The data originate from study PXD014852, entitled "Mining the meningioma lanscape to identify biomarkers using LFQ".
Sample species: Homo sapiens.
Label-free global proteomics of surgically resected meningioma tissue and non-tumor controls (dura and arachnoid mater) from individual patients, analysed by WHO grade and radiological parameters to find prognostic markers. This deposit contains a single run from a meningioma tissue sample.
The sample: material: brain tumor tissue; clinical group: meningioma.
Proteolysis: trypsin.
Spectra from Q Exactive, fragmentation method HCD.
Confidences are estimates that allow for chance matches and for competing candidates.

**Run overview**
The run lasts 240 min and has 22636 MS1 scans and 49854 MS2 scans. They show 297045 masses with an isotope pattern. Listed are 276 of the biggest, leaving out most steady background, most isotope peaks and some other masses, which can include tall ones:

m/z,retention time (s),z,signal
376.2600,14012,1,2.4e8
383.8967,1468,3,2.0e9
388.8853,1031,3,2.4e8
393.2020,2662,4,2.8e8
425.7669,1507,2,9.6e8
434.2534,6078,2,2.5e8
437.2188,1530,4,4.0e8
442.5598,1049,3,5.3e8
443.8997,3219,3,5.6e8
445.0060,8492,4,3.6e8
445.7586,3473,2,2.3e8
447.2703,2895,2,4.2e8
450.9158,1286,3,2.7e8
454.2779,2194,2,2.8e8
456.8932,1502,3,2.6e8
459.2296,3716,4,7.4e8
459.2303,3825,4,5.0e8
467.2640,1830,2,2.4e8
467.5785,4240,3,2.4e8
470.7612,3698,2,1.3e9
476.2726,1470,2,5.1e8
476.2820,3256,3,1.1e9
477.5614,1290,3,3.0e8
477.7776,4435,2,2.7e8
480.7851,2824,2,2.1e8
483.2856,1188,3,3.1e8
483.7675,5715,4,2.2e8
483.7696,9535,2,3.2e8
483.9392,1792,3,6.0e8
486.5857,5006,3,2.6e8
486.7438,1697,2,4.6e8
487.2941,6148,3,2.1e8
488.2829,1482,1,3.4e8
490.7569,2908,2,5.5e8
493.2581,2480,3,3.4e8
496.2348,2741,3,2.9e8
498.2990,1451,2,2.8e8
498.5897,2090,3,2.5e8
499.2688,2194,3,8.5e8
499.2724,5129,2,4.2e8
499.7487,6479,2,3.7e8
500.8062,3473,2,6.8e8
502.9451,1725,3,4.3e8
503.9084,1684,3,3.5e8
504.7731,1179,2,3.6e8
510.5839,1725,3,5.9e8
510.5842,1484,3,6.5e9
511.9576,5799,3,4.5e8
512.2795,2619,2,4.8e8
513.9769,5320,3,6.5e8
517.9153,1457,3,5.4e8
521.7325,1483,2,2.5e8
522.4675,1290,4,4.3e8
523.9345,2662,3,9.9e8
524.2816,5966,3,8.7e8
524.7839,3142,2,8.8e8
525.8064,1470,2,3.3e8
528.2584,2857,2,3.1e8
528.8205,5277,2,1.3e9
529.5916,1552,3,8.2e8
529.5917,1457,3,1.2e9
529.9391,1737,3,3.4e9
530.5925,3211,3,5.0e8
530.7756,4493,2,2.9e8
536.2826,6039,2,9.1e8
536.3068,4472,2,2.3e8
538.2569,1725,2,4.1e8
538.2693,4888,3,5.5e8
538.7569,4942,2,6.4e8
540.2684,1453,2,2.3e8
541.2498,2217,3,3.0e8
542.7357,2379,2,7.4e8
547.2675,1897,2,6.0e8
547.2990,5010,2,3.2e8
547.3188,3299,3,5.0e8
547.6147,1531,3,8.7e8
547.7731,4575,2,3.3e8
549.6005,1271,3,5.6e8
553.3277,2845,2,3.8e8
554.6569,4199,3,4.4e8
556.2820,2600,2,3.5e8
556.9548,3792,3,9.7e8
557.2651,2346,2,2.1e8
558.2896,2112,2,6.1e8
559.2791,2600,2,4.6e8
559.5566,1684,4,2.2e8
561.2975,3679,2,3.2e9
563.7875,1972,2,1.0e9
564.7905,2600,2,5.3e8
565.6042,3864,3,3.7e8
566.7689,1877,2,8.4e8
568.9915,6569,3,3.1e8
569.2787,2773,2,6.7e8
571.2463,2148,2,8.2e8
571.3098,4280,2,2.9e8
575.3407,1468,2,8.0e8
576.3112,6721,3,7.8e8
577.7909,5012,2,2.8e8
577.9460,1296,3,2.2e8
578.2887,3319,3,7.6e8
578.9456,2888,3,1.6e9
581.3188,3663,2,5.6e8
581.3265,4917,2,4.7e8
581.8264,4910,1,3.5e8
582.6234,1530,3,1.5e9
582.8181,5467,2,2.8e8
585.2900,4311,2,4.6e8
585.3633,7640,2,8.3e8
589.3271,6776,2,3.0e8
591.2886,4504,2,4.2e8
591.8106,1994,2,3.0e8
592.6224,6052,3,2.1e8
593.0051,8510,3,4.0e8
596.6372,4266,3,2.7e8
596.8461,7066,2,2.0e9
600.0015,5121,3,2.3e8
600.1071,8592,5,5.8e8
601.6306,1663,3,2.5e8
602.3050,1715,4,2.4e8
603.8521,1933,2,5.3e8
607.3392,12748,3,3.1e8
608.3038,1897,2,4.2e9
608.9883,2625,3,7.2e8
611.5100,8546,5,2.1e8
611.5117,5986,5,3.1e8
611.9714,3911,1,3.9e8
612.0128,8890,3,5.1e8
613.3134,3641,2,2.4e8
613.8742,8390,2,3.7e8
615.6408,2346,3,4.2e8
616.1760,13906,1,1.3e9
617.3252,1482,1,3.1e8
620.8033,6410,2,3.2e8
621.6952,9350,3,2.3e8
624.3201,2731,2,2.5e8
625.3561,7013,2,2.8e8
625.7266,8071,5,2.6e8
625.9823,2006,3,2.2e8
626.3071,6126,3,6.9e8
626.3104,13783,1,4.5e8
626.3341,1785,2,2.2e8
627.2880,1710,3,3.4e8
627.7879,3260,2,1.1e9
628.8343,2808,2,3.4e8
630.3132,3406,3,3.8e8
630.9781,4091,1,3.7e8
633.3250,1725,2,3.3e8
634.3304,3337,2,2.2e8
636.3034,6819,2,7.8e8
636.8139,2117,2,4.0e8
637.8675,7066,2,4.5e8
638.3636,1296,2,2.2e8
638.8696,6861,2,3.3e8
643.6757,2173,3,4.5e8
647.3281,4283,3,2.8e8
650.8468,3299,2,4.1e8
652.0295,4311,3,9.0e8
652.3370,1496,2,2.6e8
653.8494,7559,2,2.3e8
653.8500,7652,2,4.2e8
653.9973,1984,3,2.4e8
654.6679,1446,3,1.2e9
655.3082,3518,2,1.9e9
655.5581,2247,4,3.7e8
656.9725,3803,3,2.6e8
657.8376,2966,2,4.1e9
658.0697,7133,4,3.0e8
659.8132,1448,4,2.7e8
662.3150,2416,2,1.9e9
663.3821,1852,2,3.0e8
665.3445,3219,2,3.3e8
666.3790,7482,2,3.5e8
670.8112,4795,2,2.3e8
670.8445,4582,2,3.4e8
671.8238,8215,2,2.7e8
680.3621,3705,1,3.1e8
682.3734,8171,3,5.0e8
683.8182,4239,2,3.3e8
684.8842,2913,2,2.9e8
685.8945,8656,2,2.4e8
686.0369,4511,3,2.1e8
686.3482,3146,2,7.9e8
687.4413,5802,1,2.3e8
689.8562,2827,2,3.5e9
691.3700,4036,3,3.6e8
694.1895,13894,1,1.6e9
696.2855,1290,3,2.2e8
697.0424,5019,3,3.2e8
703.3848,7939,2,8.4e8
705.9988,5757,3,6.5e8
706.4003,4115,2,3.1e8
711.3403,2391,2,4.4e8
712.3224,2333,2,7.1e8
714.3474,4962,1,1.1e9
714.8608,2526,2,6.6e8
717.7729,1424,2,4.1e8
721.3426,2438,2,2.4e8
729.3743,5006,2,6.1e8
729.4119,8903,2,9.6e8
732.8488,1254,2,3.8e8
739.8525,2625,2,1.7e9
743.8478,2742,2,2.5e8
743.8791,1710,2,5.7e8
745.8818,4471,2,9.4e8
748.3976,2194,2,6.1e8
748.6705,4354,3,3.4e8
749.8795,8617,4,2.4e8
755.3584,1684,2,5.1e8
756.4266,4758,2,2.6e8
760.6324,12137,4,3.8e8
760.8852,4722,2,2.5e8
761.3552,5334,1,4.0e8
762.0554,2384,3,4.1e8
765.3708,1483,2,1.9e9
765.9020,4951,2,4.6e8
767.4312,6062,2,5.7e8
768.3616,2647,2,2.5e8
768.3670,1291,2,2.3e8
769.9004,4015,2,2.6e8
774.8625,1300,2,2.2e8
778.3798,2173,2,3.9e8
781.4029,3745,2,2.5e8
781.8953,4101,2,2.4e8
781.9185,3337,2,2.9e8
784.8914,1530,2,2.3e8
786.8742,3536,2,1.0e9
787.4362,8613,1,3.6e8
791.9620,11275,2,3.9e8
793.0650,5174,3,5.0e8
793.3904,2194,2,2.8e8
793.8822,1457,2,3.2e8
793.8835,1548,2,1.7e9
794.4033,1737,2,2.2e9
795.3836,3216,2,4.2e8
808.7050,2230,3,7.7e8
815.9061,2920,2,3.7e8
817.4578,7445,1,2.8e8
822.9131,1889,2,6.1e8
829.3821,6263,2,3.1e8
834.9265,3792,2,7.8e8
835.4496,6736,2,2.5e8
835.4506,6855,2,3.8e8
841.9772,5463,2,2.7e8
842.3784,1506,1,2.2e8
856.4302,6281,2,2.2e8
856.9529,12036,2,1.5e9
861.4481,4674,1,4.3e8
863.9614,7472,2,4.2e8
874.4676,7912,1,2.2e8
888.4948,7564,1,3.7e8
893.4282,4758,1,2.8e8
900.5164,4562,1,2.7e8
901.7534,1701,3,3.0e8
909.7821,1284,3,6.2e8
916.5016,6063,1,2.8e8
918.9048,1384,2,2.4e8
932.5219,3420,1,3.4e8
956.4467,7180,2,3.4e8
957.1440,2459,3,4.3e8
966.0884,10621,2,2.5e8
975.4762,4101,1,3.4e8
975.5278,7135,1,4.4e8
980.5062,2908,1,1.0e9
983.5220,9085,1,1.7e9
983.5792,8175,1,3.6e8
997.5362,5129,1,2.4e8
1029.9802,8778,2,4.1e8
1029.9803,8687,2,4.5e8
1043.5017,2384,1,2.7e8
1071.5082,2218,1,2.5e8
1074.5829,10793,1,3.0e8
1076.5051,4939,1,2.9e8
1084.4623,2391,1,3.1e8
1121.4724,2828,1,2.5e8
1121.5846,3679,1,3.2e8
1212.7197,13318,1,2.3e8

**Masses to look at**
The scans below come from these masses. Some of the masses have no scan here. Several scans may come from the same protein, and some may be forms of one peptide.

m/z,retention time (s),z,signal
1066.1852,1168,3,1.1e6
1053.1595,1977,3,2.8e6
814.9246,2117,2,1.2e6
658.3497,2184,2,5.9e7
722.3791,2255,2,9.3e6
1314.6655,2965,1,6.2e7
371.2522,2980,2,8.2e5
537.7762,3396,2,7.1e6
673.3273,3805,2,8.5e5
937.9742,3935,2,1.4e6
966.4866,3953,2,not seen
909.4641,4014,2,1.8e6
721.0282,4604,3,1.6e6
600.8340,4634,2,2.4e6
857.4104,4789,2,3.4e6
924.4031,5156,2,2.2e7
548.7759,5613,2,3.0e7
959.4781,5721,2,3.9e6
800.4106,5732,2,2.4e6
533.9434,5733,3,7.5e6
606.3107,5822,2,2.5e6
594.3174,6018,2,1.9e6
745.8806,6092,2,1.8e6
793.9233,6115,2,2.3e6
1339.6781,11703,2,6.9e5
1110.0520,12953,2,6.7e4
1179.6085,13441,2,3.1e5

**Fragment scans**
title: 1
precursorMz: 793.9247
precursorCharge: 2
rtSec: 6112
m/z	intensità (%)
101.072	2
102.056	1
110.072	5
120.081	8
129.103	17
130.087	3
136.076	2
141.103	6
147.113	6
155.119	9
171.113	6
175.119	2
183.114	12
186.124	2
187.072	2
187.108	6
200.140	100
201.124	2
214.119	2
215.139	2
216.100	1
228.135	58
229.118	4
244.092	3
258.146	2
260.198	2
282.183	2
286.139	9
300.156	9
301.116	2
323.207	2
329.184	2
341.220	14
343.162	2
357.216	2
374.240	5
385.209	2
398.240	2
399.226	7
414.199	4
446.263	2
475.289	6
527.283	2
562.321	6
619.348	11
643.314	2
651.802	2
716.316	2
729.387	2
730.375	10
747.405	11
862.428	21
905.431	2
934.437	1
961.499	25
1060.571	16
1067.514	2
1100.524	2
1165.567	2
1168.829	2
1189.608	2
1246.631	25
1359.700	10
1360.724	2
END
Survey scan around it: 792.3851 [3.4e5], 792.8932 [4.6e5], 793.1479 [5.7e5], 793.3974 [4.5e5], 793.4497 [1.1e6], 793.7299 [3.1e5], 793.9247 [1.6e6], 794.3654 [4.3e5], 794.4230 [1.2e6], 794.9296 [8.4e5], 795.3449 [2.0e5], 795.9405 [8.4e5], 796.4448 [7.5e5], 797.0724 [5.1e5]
Ranked matches:
- NIIGEVVDQGSTNLK (99%)
From: Gamma-adducin (ADD3, Q9UEY8)
Fragment ions: 101.072 [Imm-Q], 102.056 [Imm-E], 129.103 [y1-H2O], 130.087 [y1-NH3], 147.113 [y1], 171.113 [internal IG], 187.072 [internal GE], 200.140 [a2], 201.124 [internal EV-CO], 216.100 [internal TN], 228.135 [b2], 229.118 [internal EV], 244.092 [internal DQ], 260.198 [y2], 286.139 [internal GEV], 300.156 [internal IGE], 301.116 [internal DQG], 323.207 [b3-H2O], 329.184 [internal TNL], 341.220 [b3], 343.162 [internal VDQ], 357.216 [y3-NH3], 374.240 [y3], 385.209 [internal GEVV], 398.240 [b4], 399.226 [internal IGEV], 475.289 [y4], 527.283 [b5], 562.321 [y5], 619.348 [y6], 729.387 [y7-H2O], 730.375 [y7-NH3], 747.405 [y7], 862.428 [y8], 961.499 [y9], 1060.571 [y10], 1189.608 [y11], 1246.631 [y12]

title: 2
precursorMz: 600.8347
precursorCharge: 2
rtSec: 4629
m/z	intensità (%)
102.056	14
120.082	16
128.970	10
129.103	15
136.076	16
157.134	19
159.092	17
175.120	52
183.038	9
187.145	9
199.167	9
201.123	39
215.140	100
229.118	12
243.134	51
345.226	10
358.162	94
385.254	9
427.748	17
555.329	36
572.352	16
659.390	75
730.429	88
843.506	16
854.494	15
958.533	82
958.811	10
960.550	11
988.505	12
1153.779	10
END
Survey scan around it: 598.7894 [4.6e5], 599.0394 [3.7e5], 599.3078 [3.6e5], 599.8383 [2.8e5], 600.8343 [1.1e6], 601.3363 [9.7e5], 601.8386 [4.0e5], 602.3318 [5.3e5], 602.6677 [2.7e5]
Ranked matches:
- LEDLASQVGLR (99%)
From: DDRGK domain-containing protein 1 (DDRGK1, Q96HY6)
Fragment ions: 102.056 [Imm-E], 175.120 [y1], 201.123 [internal DL-CO], 215.140 [a2], 229.118 [internal DL], 243.134 [b2], 345.226 [y3], 358.162 [b3], 555.329 [y5-NH3], 572.352 [y5], 659.390 [y6], 730.429 [y7], 843.506 [y8], 958.533 [y9]

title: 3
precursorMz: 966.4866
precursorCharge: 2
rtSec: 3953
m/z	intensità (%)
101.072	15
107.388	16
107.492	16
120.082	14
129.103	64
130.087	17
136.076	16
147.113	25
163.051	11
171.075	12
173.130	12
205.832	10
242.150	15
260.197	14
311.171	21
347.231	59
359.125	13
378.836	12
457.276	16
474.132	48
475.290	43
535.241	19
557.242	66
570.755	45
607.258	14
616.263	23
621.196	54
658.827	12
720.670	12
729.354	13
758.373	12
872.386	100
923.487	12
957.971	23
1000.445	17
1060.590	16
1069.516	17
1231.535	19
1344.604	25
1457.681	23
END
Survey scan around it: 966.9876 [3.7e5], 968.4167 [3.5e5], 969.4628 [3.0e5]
Ranked matches:
- (+57.02)-GNRGDSIDQC(+57.02)ALIQSIK (45%)
- GNRGD(+57.02)SIDQC(+57.02)ALIQSIK (10%)
From: Collagen alpha-3(VI) chain (COL6A3, P12111), if the peptide is right
Fragment ions (best match): 101.072 [Imm-Q], 129.103 [y1-H2O], 130.087 [y1-NH3], 147.113 [y1], 242.150 [internal IQ], 260.197 [y2], 347.231 [y3], 457.276 [y4-H2O], 475.290 [y4], 557.242 [b5], 607.258 [b11-H2O++], 616.263 [b11++], 729.354 [b13++], 872.386 [b8], 957.971 [p-NH3++], 1000.445 [b9], 1060.590 [y9], 1231.535 [b11], 1344.604 [b12], 1457.681 [b13]

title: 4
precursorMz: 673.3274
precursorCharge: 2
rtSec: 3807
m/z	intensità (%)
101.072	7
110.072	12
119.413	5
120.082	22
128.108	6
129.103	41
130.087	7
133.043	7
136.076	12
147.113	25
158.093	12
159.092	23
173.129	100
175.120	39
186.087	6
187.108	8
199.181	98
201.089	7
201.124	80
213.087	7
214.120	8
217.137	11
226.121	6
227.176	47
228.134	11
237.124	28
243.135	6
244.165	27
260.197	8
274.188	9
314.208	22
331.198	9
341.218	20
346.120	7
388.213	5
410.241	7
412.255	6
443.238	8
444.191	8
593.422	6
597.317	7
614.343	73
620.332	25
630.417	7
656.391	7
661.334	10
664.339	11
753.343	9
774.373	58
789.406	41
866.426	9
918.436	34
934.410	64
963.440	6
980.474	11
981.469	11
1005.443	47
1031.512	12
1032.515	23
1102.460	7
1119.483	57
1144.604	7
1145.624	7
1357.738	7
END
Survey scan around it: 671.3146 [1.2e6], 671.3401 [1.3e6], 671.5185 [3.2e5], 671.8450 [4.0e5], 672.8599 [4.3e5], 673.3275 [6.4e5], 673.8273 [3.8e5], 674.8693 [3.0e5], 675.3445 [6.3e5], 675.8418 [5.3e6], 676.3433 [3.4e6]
Ranked matches:
- LLNAC(+57.02)C(+57.02)PGWVR (99%)
From: Carbonyl reductase [NADPH] 1 (CBR1, P16152)
Fragment ions: 133.043 [Imm-C(cam)], 158.093 [y1-NH3], 159.092 [Imm-W], 175.120 [y1], 186.087 [internal NA], 199.181 [a2], 227.176 [b2], 228.134 [internal LN], 274.188 [y2], 341.218 [b3], 346.120 [internal NAC(+57.02)], 412.255 [b4], 443.238 [y3-NH3], 597.317 [y5-NH3], 614.343 [y5], 774.373 [y6], 934.410 [y7], 1005.443 [y8], 1102.460 [y9-NH3], 1119.483 [y9]

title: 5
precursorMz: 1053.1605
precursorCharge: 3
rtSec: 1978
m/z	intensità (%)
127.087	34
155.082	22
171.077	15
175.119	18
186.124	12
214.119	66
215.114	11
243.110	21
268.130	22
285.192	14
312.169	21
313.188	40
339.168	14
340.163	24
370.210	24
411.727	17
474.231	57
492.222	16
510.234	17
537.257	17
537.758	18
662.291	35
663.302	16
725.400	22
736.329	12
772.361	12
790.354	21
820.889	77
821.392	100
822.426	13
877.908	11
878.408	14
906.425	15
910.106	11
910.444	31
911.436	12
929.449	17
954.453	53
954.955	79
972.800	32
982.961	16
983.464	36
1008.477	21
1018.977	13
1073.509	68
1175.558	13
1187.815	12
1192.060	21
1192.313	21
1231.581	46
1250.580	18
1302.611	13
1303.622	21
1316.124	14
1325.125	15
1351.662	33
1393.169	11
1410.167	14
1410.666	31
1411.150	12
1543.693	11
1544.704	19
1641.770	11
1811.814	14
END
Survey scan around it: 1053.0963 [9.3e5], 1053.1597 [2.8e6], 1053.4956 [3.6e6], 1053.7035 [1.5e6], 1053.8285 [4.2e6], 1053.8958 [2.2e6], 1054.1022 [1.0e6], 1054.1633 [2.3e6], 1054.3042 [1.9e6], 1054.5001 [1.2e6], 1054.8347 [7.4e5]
Ranked matches:
- GGAGPP(+15.99)GP(+15.99)EGGKGAAGPP(+15.99)GPP(+15.99)GAAGTP(+15.99)GLQGMP(+15.99)GER (35%)
From: Collagen alpha-1(III) chain (COL3A1, P02461), if the peptide is right
Fragment ions: 127.087 [internal GP-CO], 155.082 [internal GP], 171.077 [internal P(+15.99)G], 175.119 [y1], 186.124 [internal GK], 215.114 [a4], 243.110 [b4], 268.130 [internal GPP(+15.99)], 312.169 [a5], 339.168 [internal AGPP(+15.99)], 340.163 [b5], 474.231 [y4], 492.222 [b7-H2O], 510.234 [b7], 537.257 [y10++], 537.758 [y10++ isotope], 662.291 [y6], 772.361 [y16++], 790.354 [y7], 820.889 [y17++], 821.392 [y17++ isotope], 954.453 [y20++], 954.955 [b24-H2O++], 982.961 [y21++], 983.464 [b25-H2O++], 1073.509 [y10], 1175.558 [b15-H2O], 1231.581 [y12], 1250.580 [b16], 1302.611 [y13], 1316.124 [y29-NH3++]

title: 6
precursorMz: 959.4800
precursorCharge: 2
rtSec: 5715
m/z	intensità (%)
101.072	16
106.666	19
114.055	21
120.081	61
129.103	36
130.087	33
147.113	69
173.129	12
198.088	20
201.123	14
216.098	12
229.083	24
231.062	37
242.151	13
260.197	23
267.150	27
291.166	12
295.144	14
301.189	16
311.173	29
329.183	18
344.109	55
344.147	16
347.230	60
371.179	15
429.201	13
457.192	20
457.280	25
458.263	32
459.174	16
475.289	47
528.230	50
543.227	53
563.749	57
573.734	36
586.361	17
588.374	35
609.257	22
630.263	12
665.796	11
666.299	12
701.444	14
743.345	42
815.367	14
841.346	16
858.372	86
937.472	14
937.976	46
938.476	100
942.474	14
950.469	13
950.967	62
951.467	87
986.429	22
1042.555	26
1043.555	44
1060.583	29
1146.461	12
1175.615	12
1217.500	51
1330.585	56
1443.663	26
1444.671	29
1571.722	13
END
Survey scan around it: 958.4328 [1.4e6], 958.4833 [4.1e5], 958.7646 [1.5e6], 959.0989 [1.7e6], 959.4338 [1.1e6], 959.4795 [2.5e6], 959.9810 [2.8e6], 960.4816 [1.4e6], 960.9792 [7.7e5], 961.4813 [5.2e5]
Ranked matches:
- (+43.01)-GNRGDSIDQC(+57.02)ALIQSIK (65%)
From: Collagen alpha-3(VI) chain (COL6A3, P12111), if the peptide is right
Fragment ions: 101.072 [Imm-Q], 129.103 [y1-H2O], 130.087 [y1-NH3], 147.113 [y1], 173.129 [internal SI-CO], 198.088 [internal QS-H2O], 201.123 [internal SI], 216.098 [internal QS], 242.151 [internal IQ], 260.197 [y2], 311.173 [internal IQS-H2O], 329.183 [internal IQS], 347.230 [y3], 371.179 [b3], 457.280 [y4-H2O], 458.263 [y4-NH3], 475.289 [y4], 543.227 [b5], 573.734 [b10++], 588.374 [y5], 609.257 [b11++], 630.263 [b6], 665.796 [b12++], 666.299 [b12++ isotope], 743.345 [b7], 841.346 [b8-NH3], 858.372 [b8], 950.469 [p-H2O++], 950.967 [p-NH3++], 951.467 [p-NH3++ isotope], 986.429 [b9], 1043.555 [y9-NH3], 1060.583 [y9], 1146.461 [b10], 1175.615 [y10], 1217.500 [b11], 1330.585 [b12], 1443.663 [b13], 1444.671 [b13 isotope], 1571.722 [b14]

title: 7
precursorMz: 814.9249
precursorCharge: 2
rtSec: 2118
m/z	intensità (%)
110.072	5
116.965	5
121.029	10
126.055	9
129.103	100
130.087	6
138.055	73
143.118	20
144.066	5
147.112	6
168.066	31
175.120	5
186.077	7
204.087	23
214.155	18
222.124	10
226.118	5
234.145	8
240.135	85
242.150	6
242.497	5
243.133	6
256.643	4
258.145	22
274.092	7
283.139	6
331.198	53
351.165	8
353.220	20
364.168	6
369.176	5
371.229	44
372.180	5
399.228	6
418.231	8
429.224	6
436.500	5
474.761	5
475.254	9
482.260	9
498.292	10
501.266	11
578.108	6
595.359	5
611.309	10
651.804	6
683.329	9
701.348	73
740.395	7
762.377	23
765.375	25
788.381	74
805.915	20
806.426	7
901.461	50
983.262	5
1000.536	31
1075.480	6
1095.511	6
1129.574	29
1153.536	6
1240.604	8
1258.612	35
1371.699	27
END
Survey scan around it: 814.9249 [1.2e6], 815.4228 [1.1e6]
Ranked matches:
- EKIEEVLSPEGSPSK (99%)
From: Gamma-adducin (ADD3, Q9UEY8)
Fragment ions: 129.103 [y1-H2O], 130.087 [y1-NH3], 147.112 [y1], 234.145 [y2], 240.135 [b2-H2O], 243.133 [internal IE], 258.145 [b2], 331.198 [y3], 353.220 [b3-H2O], 371.229 [b3], 372.180 [internal IEE], 418.231 [y4], 475.254 [y5], 482.260 [b4-H2O], 611.309 [b5-H2O], 683.329 [y7-H2O], 701.348 [y7], 788.381 [y8], 805.915 [p-H2O++], 901.461 [y9], 1000.536 [y10], 1129.574 [y11], 1240.604 [y12-H2O], 1258.612 [y12], 1371.699 [y13]

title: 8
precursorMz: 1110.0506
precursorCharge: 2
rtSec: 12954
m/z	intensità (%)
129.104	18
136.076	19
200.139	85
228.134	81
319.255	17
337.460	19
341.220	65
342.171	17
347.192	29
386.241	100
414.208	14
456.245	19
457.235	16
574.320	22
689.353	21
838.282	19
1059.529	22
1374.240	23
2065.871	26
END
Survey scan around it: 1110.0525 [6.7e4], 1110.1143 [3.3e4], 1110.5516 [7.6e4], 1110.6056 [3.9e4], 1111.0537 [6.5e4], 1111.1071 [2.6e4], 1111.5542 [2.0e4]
Ranked matches:
- NLLDLDYELAEQLDNIAEK (90%)
From: Collagen alpha-3(VI) chain (COL6A3, P12111)
Fragment ions: 136.076 [Imm-Y], 200.139 [a2], 228.134 [b2], 341.220 [b3], 347.192 [y3], 456.245 [b4], 574.320 [y5], 689.353 [y6], 1059.529 [y9]

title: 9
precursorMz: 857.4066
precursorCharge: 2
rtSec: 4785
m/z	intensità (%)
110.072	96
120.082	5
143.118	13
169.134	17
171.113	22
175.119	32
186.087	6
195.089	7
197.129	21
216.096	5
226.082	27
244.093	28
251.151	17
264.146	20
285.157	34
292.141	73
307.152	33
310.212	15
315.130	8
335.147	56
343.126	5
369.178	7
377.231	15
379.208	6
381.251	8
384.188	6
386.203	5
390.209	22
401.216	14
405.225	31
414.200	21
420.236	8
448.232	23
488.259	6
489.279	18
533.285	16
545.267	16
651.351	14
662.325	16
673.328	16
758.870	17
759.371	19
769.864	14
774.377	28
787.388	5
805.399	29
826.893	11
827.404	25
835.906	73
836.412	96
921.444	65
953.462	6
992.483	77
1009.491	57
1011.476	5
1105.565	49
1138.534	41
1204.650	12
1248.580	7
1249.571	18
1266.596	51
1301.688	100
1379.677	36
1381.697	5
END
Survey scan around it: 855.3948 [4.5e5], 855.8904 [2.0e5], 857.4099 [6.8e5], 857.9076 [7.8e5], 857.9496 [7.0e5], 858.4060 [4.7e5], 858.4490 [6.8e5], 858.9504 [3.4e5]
Ranked matches:
- (+43.01)-PGHLQEGFGC(+57.02)VVTNR (85%)
From: SERPINE1 mRNA-binding protein 1 (SERBP1, Q8NC51)
Fragment ions: 110.072 [Imm-H], 120.082 [Imm-F], 175.119 [y1], 307.152 [a3], 315.130 [internal QEG], 335.147 [b3], 379.208 [internal HLQ], 390.209 [y3], 420.236 [a4], 448.232 [b4], 489.279 [y4], 758.870 [y13++], 759.371 [y13++ isotope], 787.388 [y14++], 805.399 [y7], 1009.491 [y9], 1138.534 [y10], 1248.580 [y11-H2O], 1249.571 [y11-NH3], 1266.596 [y11], 1379.677 [y12]

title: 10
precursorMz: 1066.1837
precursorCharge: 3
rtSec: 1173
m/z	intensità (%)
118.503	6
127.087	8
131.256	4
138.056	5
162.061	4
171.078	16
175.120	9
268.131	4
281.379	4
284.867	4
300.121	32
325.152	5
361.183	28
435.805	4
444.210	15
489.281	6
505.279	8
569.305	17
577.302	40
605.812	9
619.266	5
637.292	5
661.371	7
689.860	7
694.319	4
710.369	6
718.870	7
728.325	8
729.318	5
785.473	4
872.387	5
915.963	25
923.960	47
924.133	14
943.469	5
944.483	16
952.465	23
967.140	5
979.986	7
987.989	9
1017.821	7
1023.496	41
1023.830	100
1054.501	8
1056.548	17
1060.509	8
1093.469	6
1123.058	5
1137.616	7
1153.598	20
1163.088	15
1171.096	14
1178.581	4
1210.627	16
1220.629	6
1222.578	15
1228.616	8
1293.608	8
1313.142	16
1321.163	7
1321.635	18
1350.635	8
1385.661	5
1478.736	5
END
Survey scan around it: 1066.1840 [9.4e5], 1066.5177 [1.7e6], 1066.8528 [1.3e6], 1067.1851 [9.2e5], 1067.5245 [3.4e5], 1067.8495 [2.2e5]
Ranked matches:
- GAP(+15.99)GEKGEGGPP(+15.99)GVAGPP(+15.99)GGSGPAGPP(+15.99)GP(+15.99)QGVKGER (35%)
From: Collagen alpha-1(III) chain (COL3A1, P02461), if the peptide is right
Fragment ions: 175.120 [y1], 268.131 [internal GPP(+15.99)], 300.121 [internal P(+15.99)GE], 325.152 [internal GGPP(+15.99)], 361.183 [y3], 444.210 [internal EKGE], 489.281 [y4], 577.302 [y11++], 605.812 [y12++], 689.860 [y14++], 923.960 [y20++], 943.469 [y21-H2O++], 952.465 [y21++], 987.989 [y22++], 1023.496 [y34+++], 1023.830 [y34+++ isotope], 1056.548 [y10], 1060.509 [p-NH3+++], 1153.598 [y11], 1171.096 [y26++], 1210.627 [y12], 1222.578 [b14], 1293.608 [b15], 1350.635 [b16]

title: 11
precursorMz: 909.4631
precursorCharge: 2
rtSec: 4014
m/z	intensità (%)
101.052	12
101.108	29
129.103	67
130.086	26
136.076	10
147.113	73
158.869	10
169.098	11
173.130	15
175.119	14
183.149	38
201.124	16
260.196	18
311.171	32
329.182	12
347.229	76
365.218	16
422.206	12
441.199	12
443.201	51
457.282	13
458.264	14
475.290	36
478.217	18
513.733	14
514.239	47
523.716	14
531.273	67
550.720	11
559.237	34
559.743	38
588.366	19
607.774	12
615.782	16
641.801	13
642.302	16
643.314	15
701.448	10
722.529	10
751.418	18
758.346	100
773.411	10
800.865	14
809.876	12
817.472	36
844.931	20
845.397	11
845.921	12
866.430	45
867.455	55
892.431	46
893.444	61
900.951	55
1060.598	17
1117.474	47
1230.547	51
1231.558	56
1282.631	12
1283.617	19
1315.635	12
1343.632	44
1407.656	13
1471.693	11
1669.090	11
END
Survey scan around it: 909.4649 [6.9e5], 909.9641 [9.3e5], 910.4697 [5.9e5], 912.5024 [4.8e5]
Ranked matches:
- NRGDSIDQC(+57.02)ALIQSIK (99%)
From: Collagen alpha-3(VI) chain (COL6A3, P12111)
Fragment ions: 101.108 [Imm-K], 129.103 [y1-H2O], 130.086 [y1-NH3], 147.113 [y1], 173.130 [internal SI-CO], 201.124 [internal SI], 260.196 [y2], 311.171 [internal IQS-H2O], 329.182 [internal IQS], 347.229 [y3], 443.201 [b4], 457.282 [y4-H2O], 458.264 [y4-NH3], 475.290 [y4], 523.716 [b9++], 550.720 [b10-NH3++], 559.237 [b10++], 559.743 [b10++ isotope], 588.366 [y5], 615.782 [b11++], 643.314 [b6], 701.448 [y6], 758.346 [b7], 900.951 [p-NH3++], 1060.598 [y9], 1117.474 [b10], 1230.547 [b11], 1231.558 [b11 isotope], 1315.635 [a12], 1343.632 [b12], 1471.693 [b13]

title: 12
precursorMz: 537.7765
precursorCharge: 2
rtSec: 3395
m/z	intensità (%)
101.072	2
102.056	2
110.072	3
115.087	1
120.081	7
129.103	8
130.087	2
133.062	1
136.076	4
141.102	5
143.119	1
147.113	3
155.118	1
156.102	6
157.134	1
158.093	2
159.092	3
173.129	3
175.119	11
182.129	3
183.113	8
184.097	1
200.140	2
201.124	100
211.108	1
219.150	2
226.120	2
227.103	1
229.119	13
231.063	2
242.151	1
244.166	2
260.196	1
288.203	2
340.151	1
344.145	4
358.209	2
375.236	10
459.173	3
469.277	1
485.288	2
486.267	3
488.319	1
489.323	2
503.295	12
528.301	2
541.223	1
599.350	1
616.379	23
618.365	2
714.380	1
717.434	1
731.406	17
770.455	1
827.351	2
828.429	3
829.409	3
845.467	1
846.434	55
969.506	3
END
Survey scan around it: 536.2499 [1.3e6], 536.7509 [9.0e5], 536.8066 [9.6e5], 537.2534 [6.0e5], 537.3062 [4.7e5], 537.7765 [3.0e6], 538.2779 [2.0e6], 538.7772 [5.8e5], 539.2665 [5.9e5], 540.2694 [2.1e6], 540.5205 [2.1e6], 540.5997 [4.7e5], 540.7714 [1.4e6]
Ranked matches:
- DIDDLQSIR (99%)
From: Carbonyl reductase [NADPH] 1 (CBR1, P16152) (or a close relative)
Fragment ions: 101.072 [Imm-Q], 158.093 [y1-NH3], 175.119 [y1], 201.124 [a2], 211.108 [b2-H2O], 229.119 [b2], 231.063 [internal DD], 242.151 [internal LQ], 288.203 [y2], 344.145 [b3], 358.209 [y3-NH3], 375.236 [y3], 459.173 [b4], 485.288 [y4-H2O], 486.267 [y4-NH3], 503.295 [y4], 599.350 [y5-NH3], 616.379 [y5], 714.380 [y6-NH3], 731.406 [y6], 828.429 [y7-H2O], 829.409 [y7-NH3], 846.434 [y7]

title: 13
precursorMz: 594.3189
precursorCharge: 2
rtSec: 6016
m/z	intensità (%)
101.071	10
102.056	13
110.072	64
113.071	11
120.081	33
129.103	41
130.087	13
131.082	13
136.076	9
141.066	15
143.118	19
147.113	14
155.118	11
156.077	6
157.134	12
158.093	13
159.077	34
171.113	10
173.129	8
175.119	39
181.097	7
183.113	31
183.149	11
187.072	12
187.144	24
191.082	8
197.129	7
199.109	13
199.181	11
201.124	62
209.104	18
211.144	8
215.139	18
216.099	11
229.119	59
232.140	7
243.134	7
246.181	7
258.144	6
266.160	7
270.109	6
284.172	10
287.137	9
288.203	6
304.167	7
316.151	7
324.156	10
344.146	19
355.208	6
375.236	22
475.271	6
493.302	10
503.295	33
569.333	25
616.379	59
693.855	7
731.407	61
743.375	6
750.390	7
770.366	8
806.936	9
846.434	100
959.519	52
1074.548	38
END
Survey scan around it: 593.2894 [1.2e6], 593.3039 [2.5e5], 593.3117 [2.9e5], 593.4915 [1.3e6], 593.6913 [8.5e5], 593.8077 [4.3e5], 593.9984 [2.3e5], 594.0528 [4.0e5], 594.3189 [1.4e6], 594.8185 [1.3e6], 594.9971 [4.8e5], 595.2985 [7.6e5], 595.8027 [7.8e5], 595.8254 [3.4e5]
Compared with scan 12, this peptide measures about 113.08 Da heavier. Recurring here: that scan's y1, y2, y3, y4, y5, y6 and y7.
Ranked matches:
- LDIDDLQSIR (99%)
From: Carbonyl reductase [NADPH] 1 (CBR1, P16152) (or a close relative)
Fragment ions: 101.071 [Imm-Q], 158.093 [y1-NH3], 175.119 [y1], 201.124 [a2], 216.099 [internal QS], 229.119 [b2], 288.203 [y2], 344.146 [internal DID], 375.236 [y3], 503.295 [y4], 616.379 [y5], 731.407 [y6], 846.434 [y7], 959.519 [y8], 1074.548 [y9]

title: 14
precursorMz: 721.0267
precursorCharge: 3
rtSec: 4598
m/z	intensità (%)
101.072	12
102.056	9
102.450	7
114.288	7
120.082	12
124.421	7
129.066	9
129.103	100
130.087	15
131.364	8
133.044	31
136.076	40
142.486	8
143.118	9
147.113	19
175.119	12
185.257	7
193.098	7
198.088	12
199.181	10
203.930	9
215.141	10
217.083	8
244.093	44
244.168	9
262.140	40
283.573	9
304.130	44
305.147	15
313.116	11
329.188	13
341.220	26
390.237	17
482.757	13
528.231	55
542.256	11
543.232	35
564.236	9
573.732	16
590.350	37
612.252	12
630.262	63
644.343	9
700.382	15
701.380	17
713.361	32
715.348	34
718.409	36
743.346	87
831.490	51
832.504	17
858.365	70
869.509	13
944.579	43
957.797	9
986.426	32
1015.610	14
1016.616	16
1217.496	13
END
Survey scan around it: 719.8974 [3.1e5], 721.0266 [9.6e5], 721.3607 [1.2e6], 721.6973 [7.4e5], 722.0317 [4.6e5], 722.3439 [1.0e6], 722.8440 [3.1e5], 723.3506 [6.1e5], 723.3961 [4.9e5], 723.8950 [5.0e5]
Ranked matches:
- (+43.01)-GNRGDSIDQC(+57.02)ALIQSIKDK (85%)
From: Collagen alpha-3(VI) chain (COL6A3, P12111)
Fragment ions: 101.072 [Imm-Q], 129.103 [y1-H2O], 130.087 [y1-NH3], 133.044 [Imm-C(cam)], 147.113 [y1], 244.093 [internal DQ], 262.140 [y2], 390.237 [y3], 543.232 [b5], 573.732 [b10++], 590.350 [y5], 612.252 [b6-H2O], 630.262 [b6], 701.380 [y6-NH3], 715.348 [p-NH3+++], 718.409 [y6], 743.346 [b7], 831.490 [y7], 858.365 [b8], 944.579 [y8], 986.426 [b9], 1015.610 [y9], 1016.616 [y9 isotope], 1217.496 [b11]

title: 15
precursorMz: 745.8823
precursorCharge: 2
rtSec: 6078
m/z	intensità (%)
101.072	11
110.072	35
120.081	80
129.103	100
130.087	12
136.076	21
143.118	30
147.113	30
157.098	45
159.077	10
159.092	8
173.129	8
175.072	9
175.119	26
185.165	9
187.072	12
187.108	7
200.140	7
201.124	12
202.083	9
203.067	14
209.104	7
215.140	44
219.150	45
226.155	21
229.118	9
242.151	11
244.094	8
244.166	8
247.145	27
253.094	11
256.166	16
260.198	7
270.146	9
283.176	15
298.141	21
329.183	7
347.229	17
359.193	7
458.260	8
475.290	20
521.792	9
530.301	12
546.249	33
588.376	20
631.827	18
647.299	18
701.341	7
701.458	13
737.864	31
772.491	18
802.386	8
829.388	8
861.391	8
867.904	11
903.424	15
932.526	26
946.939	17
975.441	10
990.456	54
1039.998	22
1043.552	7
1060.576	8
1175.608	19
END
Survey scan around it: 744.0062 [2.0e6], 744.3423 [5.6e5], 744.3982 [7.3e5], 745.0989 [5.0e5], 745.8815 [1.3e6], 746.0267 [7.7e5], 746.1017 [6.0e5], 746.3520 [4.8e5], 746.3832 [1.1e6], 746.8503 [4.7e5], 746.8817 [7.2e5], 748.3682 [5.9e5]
Relative to scan 11, this peptide measures about 327.16 Da lighter. Recurring here: scan 11's y1, y2, y3, y4, y5, y6 and y9.
Ranked matches:
- DSIDQC(+57.02)ALIQSIK (99%)
From: Collagen alpha-3(VI) chain (COL6A3, P12111)
Fragment ions: 101.072 [Imm-Q], 129.103 [y1-H2O], 130.087 [y1-NH3], 147.113 [y1], 175.072 [a2], 203.067 [b2], 260.198 [y2], 298.141 [b3-H2O], 329.183 [internal IQS], 347.229 [y3], 458.260 [y4-NH3], 475.290 [y4], 521.792 [y9-H2O++], 588.376 [y5], 701.458 [y6], 772.491 [y7], 932.526 [y8], 1043.552 [y9-NH3], 1060.576 [y9], 1175.608 [y10]

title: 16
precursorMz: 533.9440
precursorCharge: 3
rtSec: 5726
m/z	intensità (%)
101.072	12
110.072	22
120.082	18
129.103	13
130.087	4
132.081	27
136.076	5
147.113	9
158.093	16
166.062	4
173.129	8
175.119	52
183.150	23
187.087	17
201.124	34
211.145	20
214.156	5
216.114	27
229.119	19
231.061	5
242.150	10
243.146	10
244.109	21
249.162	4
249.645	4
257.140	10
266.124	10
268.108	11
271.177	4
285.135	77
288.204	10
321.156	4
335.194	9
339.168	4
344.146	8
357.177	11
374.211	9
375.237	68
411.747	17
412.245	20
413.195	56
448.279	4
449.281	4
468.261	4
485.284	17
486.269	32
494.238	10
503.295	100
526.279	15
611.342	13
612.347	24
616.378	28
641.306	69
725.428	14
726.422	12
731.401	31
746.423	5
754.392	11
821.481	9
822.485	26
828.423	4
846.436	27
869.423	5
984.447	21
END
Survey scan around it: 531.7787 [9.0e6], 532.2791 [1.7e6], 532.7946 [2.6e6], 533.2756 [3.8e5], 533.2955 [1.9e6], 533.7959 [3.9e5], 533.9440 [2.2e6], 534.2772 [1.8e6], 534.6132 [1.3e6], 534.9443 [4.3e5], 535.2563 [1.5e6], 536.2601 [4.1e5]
Against scan 13, the neutral mass is about 412.19 Da heavier. Shared peaks include that scan's y1, y2, y3, y4, y5, y6 and y7. Moved by the same mass: scan 13's b2 to 641.306 (b5 here).
Ranked matches:
- FHQLDIDDLQSIR (99%)
From: Carbonyl reductase [NADPH] 1 (CBR1, P16152) (or a close relative)
Fragment ions: 101.072 [Imm-Q], 110.072 [Imm-H], 120.082 [Imm-F], 158.093 [y1-NH3], 173.129 [internal SI-CO], 175.119 [y1], 201.124 [internal SI], 214.156 [internal QL-CO], 229.119 [internal LD], 231.061 [internal DD], 242.150 [internal QL], 243.146 [y4-H2O++], 257.140 [a2], 266.124 [internal HQ], 271.177 [y2-NH3], 285.135 [b2], 288.204 [y2], 321.156 [b5++], 344.146 [internal DID], 357.177 [internal QLD], 375.237 [y3], 413.195 [b3], 485.284 [y4-H2O], 486.269 [y4-NH3], 494.238 [internal HQLD], 503.295 [y4], 526.279 [b4], 616.378 [y5], 641.306 [b5], 731.401 [y6], 754.392 [b6], 828.423 [y7-H2O], 846.436 [y7], 869.423 [b7], 984.447 [b8]

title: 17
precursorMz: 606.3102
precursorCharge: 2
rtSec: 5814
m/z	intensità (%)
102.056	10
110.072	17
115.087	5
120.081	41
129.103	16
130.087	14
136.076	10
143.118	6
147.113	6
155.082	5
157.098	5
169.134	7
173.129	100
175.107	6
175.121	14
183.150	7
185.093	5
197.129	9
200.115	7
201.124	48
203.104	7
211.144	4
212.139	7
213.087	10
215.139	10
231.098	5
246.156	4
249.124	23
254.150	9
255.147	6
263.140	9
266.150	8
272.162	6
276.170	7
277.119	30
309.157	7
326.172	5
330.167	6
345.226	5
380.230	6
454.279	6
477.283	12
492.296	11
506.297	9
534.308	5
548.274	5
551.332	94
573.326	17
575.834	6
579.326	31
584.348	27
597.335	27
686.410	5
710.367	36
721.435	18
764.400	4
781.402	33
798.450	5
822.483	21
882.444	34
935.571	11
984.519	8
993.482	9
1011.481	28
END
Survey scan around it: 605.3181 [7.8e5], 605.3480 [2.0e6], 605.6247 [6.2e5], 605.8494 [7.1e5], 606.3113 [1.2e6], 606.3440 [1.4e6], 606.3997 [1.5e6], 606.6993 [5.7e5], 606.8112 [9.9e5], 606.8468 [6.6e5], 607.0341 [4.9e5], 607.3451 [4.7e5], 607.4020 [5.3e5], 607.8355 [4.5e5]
Ranked matches:
- SLETAMSFVAR (99%)
From: Collagen alpha-3(VI) chain (COL6A3, P12111)
Fragment ions: 102.056 [Imm-E], 120.081 [Imm-F], 173.129 [a2], 175.121 [y1], 201.124 [b2], 203.104 [internal ET-CO], 213.087 [internal ET-H2O], 231.098 [internal ET], 246.156 [y2], 330.167 [b3], 345.226 [y3], 492.296 [y4], 579.326 [y5], 710.367 [y6], 781.402 [y7], 882.444 [y8], 993.482 [y9-H2O], 1011.481 [y9]

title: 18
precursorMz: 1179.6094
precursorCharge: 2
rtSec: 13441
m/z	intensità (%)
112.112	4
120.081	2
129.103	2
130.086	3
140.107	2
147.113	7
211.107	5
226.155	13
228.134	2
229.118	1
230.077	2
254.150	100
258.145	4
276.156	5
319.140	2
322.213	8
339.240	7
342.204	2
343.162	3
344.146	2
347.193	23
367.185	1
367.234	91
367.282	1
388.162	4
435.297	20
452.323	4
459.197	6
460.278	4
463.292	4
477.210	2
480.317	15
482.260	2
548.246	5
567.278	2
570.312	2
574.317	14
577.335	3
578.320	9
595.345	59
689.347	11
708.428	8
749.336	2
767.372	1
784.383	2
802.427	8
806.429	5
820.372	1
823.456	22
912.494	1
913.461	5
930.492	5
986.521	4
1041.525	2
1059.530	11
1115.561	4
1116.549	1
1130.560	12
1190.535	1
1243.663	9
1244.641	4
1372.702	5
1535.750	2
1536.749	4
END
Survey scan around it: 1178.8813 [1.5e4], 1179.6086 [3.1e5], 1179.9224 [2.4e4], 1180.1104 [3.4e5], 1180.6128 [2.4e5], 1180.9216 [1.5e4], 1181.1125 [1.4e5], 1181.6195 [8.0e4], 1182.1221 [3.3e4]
Compared with scan 8, this peptide measures about 139.12 Da heavier. Shared peaks include scan 8's y3, y5, y6 and y9.
Ranked matches:
- (+26.02)-LNLLDLDYELAEQLDNIAEK (85%)
From: Collagen alpha-3(VI) chain (COL6A3, P12111)
Fragment ions: 112.112 [a1], 129.103 [y1-H2O], 130.086 [y1-NH3], 140.107 [b1], 147.113 [y1], 226.155 [a2], 228.134 [internal NL], 229.118 [internal LD], 230.077 [internal DN], 254.150 [b2], 258.145 [y2-H2O], 276.156 [y2], 339.240 [a3], 342.204 [internal LLD], 343.162 [internal LDN], 344.146 [internal DLD], 347.193 [y3], 367.234 [b3], 452.323 [a4], 460.278 [y4], 463.292 [b4-NH3], 480.317 [b4], 574.317 [y5], 577.335 [b5-H2O], 578.320 [b5-NH3], 595.345 [b5], 689.347 [y6], 708.428 [b6], 802.427 [y7], 806.429 [b7-NH3], 823.456 [b7], 913.461 [y8-NH3], 930.492 [y8], 986.521 [b8], 1041.525 [y9-H2O], 1059.530 [y9], 1115.561 [b9], 1130.560 [y10], 1243.663 [y11], 1372.702 [y12], 1535.750 [y13]

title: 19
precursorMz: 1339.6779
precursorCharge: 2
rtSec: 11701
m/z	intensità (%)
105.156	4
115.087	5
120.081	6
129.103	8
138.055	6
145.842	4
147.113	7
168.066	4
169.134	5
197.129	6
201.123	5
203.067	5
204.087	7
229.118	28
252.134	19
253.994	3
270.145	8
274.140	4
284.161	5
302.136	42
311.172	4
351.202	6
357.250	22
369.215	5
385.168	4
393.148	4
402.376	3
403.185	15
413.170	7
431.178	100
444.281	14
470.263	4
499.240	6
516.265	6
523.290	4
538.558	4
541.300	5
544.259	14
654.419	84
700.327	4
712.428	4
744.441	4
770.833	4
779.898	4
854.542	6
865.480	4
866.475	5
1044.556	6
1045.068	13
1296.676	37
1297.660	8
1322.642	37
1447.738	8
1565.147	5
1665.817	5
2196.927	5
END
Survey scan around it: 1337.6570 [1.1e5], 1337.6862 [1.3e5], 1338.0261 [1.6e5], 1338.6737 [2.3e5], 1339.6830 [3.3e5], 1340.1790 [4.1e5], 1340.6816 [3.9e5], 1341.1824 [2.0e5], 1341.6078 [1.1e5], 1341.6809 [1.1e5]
Ranked matches:
- SDVEIPATVTAFSFEDDTVPLSPLK (90%)
From: Gamma-adducin (ADD3, Q9UEY8)
Fragment ions: 120.081 [Imm-F], 129.103 [y1-H2O], 147.113 [y1], 169.134 [internal VP-CO], 197.129 [internal VP], 201.123 [internal TV], 203.067 [b2], 229.118 [internal VE], 252.134 [internal PAT-H2O], 270.145 [internal PAT], 274.140 [a3], 302.136 [b3], 357.250 [y3], 369.215 [internal PATV], 403.185 [a4], 413.170 [b4-H2O], 431.178 [b4], 444.281 [y4], 470.263 [internal PATVT], 516.265 [a5], 541.300 [internal PATVTA], 544.259 [b5], 654.419 [y6], 854.542 [y8], 1447.738 [y13]

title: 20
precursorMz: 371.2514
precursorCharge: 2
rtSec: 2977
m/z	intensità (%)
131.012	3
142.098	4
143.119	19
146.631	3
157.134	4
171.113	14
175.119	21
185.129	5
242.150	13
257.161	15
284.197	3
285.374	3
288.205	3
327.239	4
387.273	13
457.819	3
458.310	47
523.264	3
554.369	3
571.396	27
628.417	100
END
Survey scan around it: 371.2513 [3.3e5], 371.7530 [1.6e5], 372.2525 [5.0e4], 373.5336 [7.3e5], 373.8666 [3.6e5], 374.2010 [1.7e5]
Ranked matches:
- IGLAIVR (99%)
From: Carbonyl reductase [NADPH] 1 (CBR1, P16152)
Fragment ions: 143.119 [a2], 157.134 [internal LA-CO], 171.113 [b2], 175.119 [y1], 185.129 [internal LA], 242.150 [internal GLA], 257.161 [y2-NH3], 284.197 [b3], 387.273 [y3], 458.310 [y4], 554.369 [y5-NH3], 571.396 [y5], 628.417 [y6]

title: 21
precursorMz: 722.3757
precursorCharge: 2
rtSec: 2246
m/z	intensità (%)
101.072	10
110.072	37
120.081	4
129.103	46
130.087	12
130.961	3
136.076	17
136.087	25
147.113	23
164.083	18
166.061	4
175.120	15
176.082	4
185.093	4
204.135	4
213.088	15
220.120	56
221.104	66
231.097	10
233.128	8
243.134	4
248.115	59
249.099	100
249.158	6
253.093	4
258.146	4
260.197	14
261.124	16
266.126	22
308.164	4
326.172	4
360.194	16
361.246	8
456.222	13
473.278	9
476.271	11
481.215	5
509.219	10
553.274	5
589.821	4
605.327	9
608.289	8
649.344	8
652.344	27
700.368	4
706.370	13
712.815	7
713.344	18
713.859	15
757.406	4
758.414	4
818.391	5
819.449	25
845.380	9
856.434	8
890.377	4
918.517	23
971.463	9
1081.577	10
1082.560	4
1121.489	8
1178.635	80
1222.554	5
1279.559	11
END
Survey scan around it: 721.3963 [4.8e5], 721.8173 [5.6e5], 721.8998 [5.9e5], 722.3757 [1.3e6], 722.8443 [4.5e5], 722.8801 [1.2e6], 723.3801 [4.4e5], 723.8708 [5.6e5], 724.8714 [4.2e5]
Ranked matches:
- QHPYVLTEDTLK (99%)
From: Collagen alpha-3(VI) chain (COL6A3, P12111)
Fragment ions: 101.072 [a1], 110.072 [Imm-H], 129.103 [y1-H2O], 130.087 [y1-NH3], 136.076 [Imm-Y], 147.113 [y1], 213.088 [internal TE-H2O], 231.097 [internal TE], 233.128 [internal PY-CO], 248.115 [b2-H2O], 249.099 [b2-NH3], 260.197 [y2], 261.124 [internal PY], 266.126 [b2], 360.194 [internal PYV], 361.246 [y3], 473.278 [internal PYVL], 476.271 [y4], 509.219 [b4-NH3], 589.821 [y10++], 608.289 [b5-NH3], 649.344 [y11-H2O++], 706.370 [y6], 819.449 [y7], 918.517 [y8], 1081.577 [y9], 1178.635 [y10]

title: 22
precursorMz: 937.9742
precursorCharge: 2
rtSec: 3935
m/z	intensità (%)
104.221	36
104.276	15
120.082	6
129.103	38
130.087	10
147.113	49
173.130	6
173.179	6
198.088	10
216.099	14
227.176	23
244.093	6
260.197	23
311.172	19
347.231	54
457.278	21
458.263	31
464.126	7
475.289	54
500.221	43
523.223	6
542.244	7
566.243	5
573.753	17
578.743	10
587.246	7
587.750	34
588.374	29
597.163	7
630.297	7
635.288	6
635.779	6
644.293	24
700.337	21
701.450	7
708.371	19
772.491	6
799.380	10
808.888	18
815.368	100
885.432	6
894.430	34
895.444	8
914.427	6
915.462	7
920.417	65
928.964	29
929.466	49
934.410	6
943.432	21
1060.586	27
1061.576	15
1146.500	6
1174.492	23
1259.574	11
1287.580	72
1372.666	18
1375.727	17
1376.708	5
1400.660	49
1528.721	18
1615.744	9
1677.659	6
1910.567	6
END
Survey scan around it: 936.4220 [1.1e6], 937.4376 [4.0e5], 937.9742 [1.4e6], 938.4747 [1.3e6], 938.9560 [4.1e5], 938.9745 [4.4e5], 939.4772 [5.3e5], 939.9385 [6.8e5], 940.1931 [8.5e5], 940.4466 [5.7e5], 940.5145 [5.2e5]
Compared with scan 11, this peptide measures about 57.02 Da heavier. The peaks in common include scan 11's y1, y2, y3, y4, y5, y6 and y9. Moved by the same mass, divided by the ion's charge: scan 11's b4 to 500.221 (b5 here), b6 to 700.337 (b7 here), b7 to 815.368 (b8 here), b10 to 1174.492 (b11 here), b10++ to 587.750 (b11++ here).
Ranked matches:
- GNRGDSIDQC(+57.02)ALIQSIK (99%)
From: Collagen alpha-3(VI) chain (COL6A3, P12111)
Fragment ions: 129.103 [y1-H2O], 130.087 [y1-NH3], 147.113 [y1], 198.088 [internal QS-H2O], 216.099 [internal QS], 227.176 [internal LI], 244.093 [internal DQ], 260.197 [y2], 347.231 [y3], 457.278 [y4-H2O], 458.263 [y4-NH3], 475.289 [y4], 500.221 [b5], 578.743 [b11-H2O++], 587.750 [b11++], 588.374 [y5], 635.288 [b12-H2O++], 635.779 [b12-NH3++], 644.293 [b12++], 700.337 [b7], 701.450 [y6], 772.491 [y7], 799.380 [b15-H2O++], 815.368 [b8], 928.964 [p-H2O++], 929.466 [p-NH3++], 943.432 [b9], 1060.586 [y9], 1146.500 [a11], 1174.492 [b11], 1287.580 [b12], 1372.666 [a13], 1375.727 [y12], 1400.660 [b13], 1528.721 [b14], 1615.744 [b15]

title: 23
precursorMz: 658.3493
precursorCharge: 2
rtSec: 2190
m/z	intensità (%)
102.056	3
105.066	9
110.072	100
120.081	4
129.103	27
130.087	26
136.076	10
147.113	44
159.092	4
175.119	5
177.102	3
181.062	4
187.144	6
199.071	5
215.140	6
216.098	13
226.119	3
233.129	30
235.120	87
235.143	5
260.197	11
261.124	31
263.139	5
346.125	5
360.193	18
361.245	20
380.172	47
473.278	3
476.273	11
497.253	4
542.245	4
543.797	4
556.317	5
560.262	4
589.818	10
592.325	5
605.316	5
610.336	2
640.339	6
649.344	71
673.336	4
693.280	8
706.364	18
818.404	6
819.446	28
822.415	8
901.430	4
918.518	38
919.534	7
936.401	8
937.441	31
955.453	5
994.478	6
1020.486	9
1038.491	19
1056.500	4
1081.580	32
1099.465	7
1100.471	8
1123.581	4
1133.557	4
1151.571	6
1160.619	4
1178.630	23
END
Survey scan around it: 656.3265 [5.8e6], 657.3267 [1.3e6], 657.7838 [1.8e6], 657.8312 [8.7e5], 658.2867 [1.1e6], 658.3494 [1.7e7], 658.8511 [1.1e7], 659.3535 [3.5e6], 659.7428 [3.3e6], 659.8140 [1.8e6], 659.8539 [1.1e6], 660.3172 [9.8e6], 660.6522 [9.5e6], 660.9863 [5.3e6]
Relative to scan 21, this peptide measures about 128.05 Da lighter. Recurring here: scan 21's y3, y4, y6, y7, y8, y9, y10 and y10++.
Ranked matches:
- HPYVLTEDTLK (99%)
From: Collagen alpha-3(VI) chain (COL6A3, P12111)
Fragment ions: 102.056 [Imm-E], 110.072 [Imm-H], 129.103 [y1-H2O], 130.087 [y1-NH3], 136.076 [Imm-Y], 147.113 [y1], 187.144 [internal LT-CO], 215.140 [internal LT], 233.129 [internal PY-CO], 235.120 [b2], 235.143 [internal YV-CO], 260.197 [y2], 261.124 [internal PY], 263.139 [internal YV], 346.125 [internal TED], 360.193 [internal PYV], 361.245 [y3], 380.172 [b3-H2O], 473.278 [internal PYVL], 476.273 [y4], 497.253 [b4], 589.818 [y10++], 592.325 [b5-H2O], 605.316 [y5], 610.336 [b5], 649.344 [p-H2O++], 706.364 [y6], 819.446 [y7], 822.415 [b7-H2O], 918.518 [y8], 937.441 [b8-H2O], 955.453 [b8], 1038.491 [b9-H2O], 1056.500 [b9], 1081.580 [y9], 1151.571 [b10-H2O], 1160.619 [y10-H2O], 1178.630 [y10]

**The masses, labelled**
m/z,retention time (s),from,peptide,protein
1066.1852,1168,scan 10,GAP(+15.99)GEKGEGGPP(+15.99)GVAGPP(+15.99)GGSGPAGPP(+15.99)GP(+15.99)QGVKGER (only a guess),"COL3A1, if the peptide is right"
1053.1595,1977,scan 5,GGAGPP(+15.99)GP(+15.99)EGGKGAAGPP(+15.99)GPP(+15.99)GAAGTP(+15.99)GLQGMP(+15.99)GER (only a guess),"COL3A1, if the peptide is right"
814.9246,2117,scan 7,EKIEEVLSPEGSPSK,ADD3
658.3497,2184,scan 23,HPYVLTEDTLK,COL6A3
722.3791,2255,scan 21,QHPYVLTEDTLK,COL6A3
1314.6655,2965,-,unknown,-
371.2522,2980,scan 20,IGLAIVR,CBR1
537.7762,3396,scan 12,DIDDLQSIR,CBR1 (or a close relative)
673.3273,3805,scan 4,LLNAC(+57.02)C(+57.02)PGWVR,CBR1
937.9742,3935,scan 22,GNRGDSIDQC(+57.02)ALIQSIK,COL6A3
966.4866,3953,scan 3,(+57.02)-GNRGDSIDQC(+57.02)ALIQSIK (only a guess),"COL6A3, if the peptide is right"
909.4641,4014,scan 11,NRGDSIDQC(+57.02)ALIQSIK,COL6A3
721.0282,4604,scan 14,(+43.01)-GNRGDSIDQC(+57.02)ALIQSIKDK,COL6A3
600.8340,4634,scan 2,LEDLASQVGLR,DDRGK1
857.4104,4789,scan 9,(+43.01)-PGHLQEGFGC(+57.02)VVTNR,SERBP1
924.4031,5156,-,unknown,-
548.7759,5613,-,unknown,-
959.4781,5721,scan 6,(+43.01)-GNRGDSIDQC(+57.02)ALIQSIK (uncertain),"COL6A3, if the peptide is right"
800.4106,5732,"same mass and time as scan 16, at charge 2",FHQLDIDDLQSIR,CBR1 (or a close relative)
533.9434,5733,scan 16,FHQLDIDDLQSIR,CBR1 (or a close relative)
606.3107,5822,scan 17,SLETAMSFVAR,COL6A3
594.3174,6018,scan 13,LDIDDLQSIR,CBR1 (or a close relative)
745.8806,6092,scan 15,DSIDQC(+57.02)ALIQSIK,COL6A3
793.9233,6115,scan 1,NIIGEVVDQGSTNLK,ADD3
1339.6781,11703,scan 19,SDVEIPATVTAFSFEDDTVPLSPLK,ADD3
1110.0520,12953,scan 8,NLLDLDYELAEQLDNIAEK,COL6A3
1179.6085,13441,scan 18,(+26.02)-LNLLDLDYELAEQLDNIAEK,COL6A3

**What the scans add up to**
- Scans 1, 7 and 19: 3 peptides of Gamma-adducin (ADD3, Q9UEY8). These scans cover residues 193-207, 402-426 and 666-680 of its 706 residues.
- Scans 4, 12, 13, 16 and 20: 5 peptides of Carbonyl reductase [NADPH] 1 (CBR1, P16152). These scans cover residues 17-23, 59-71 and 222-232 of its 277 residues. 3 of the peptides could also come from a close relative.
- Scans 8, 11, 14, 15, 17, 18, 21, 22 and 23: 9 peptides of Collagen alpha-3(VI) chain (COL6A3, P12111). These scans cover residues 1920-1931, 2008-2027, 2368-2386 and 2486-2496 of its 3177 residues. Scans 3 and 6 may belong here too.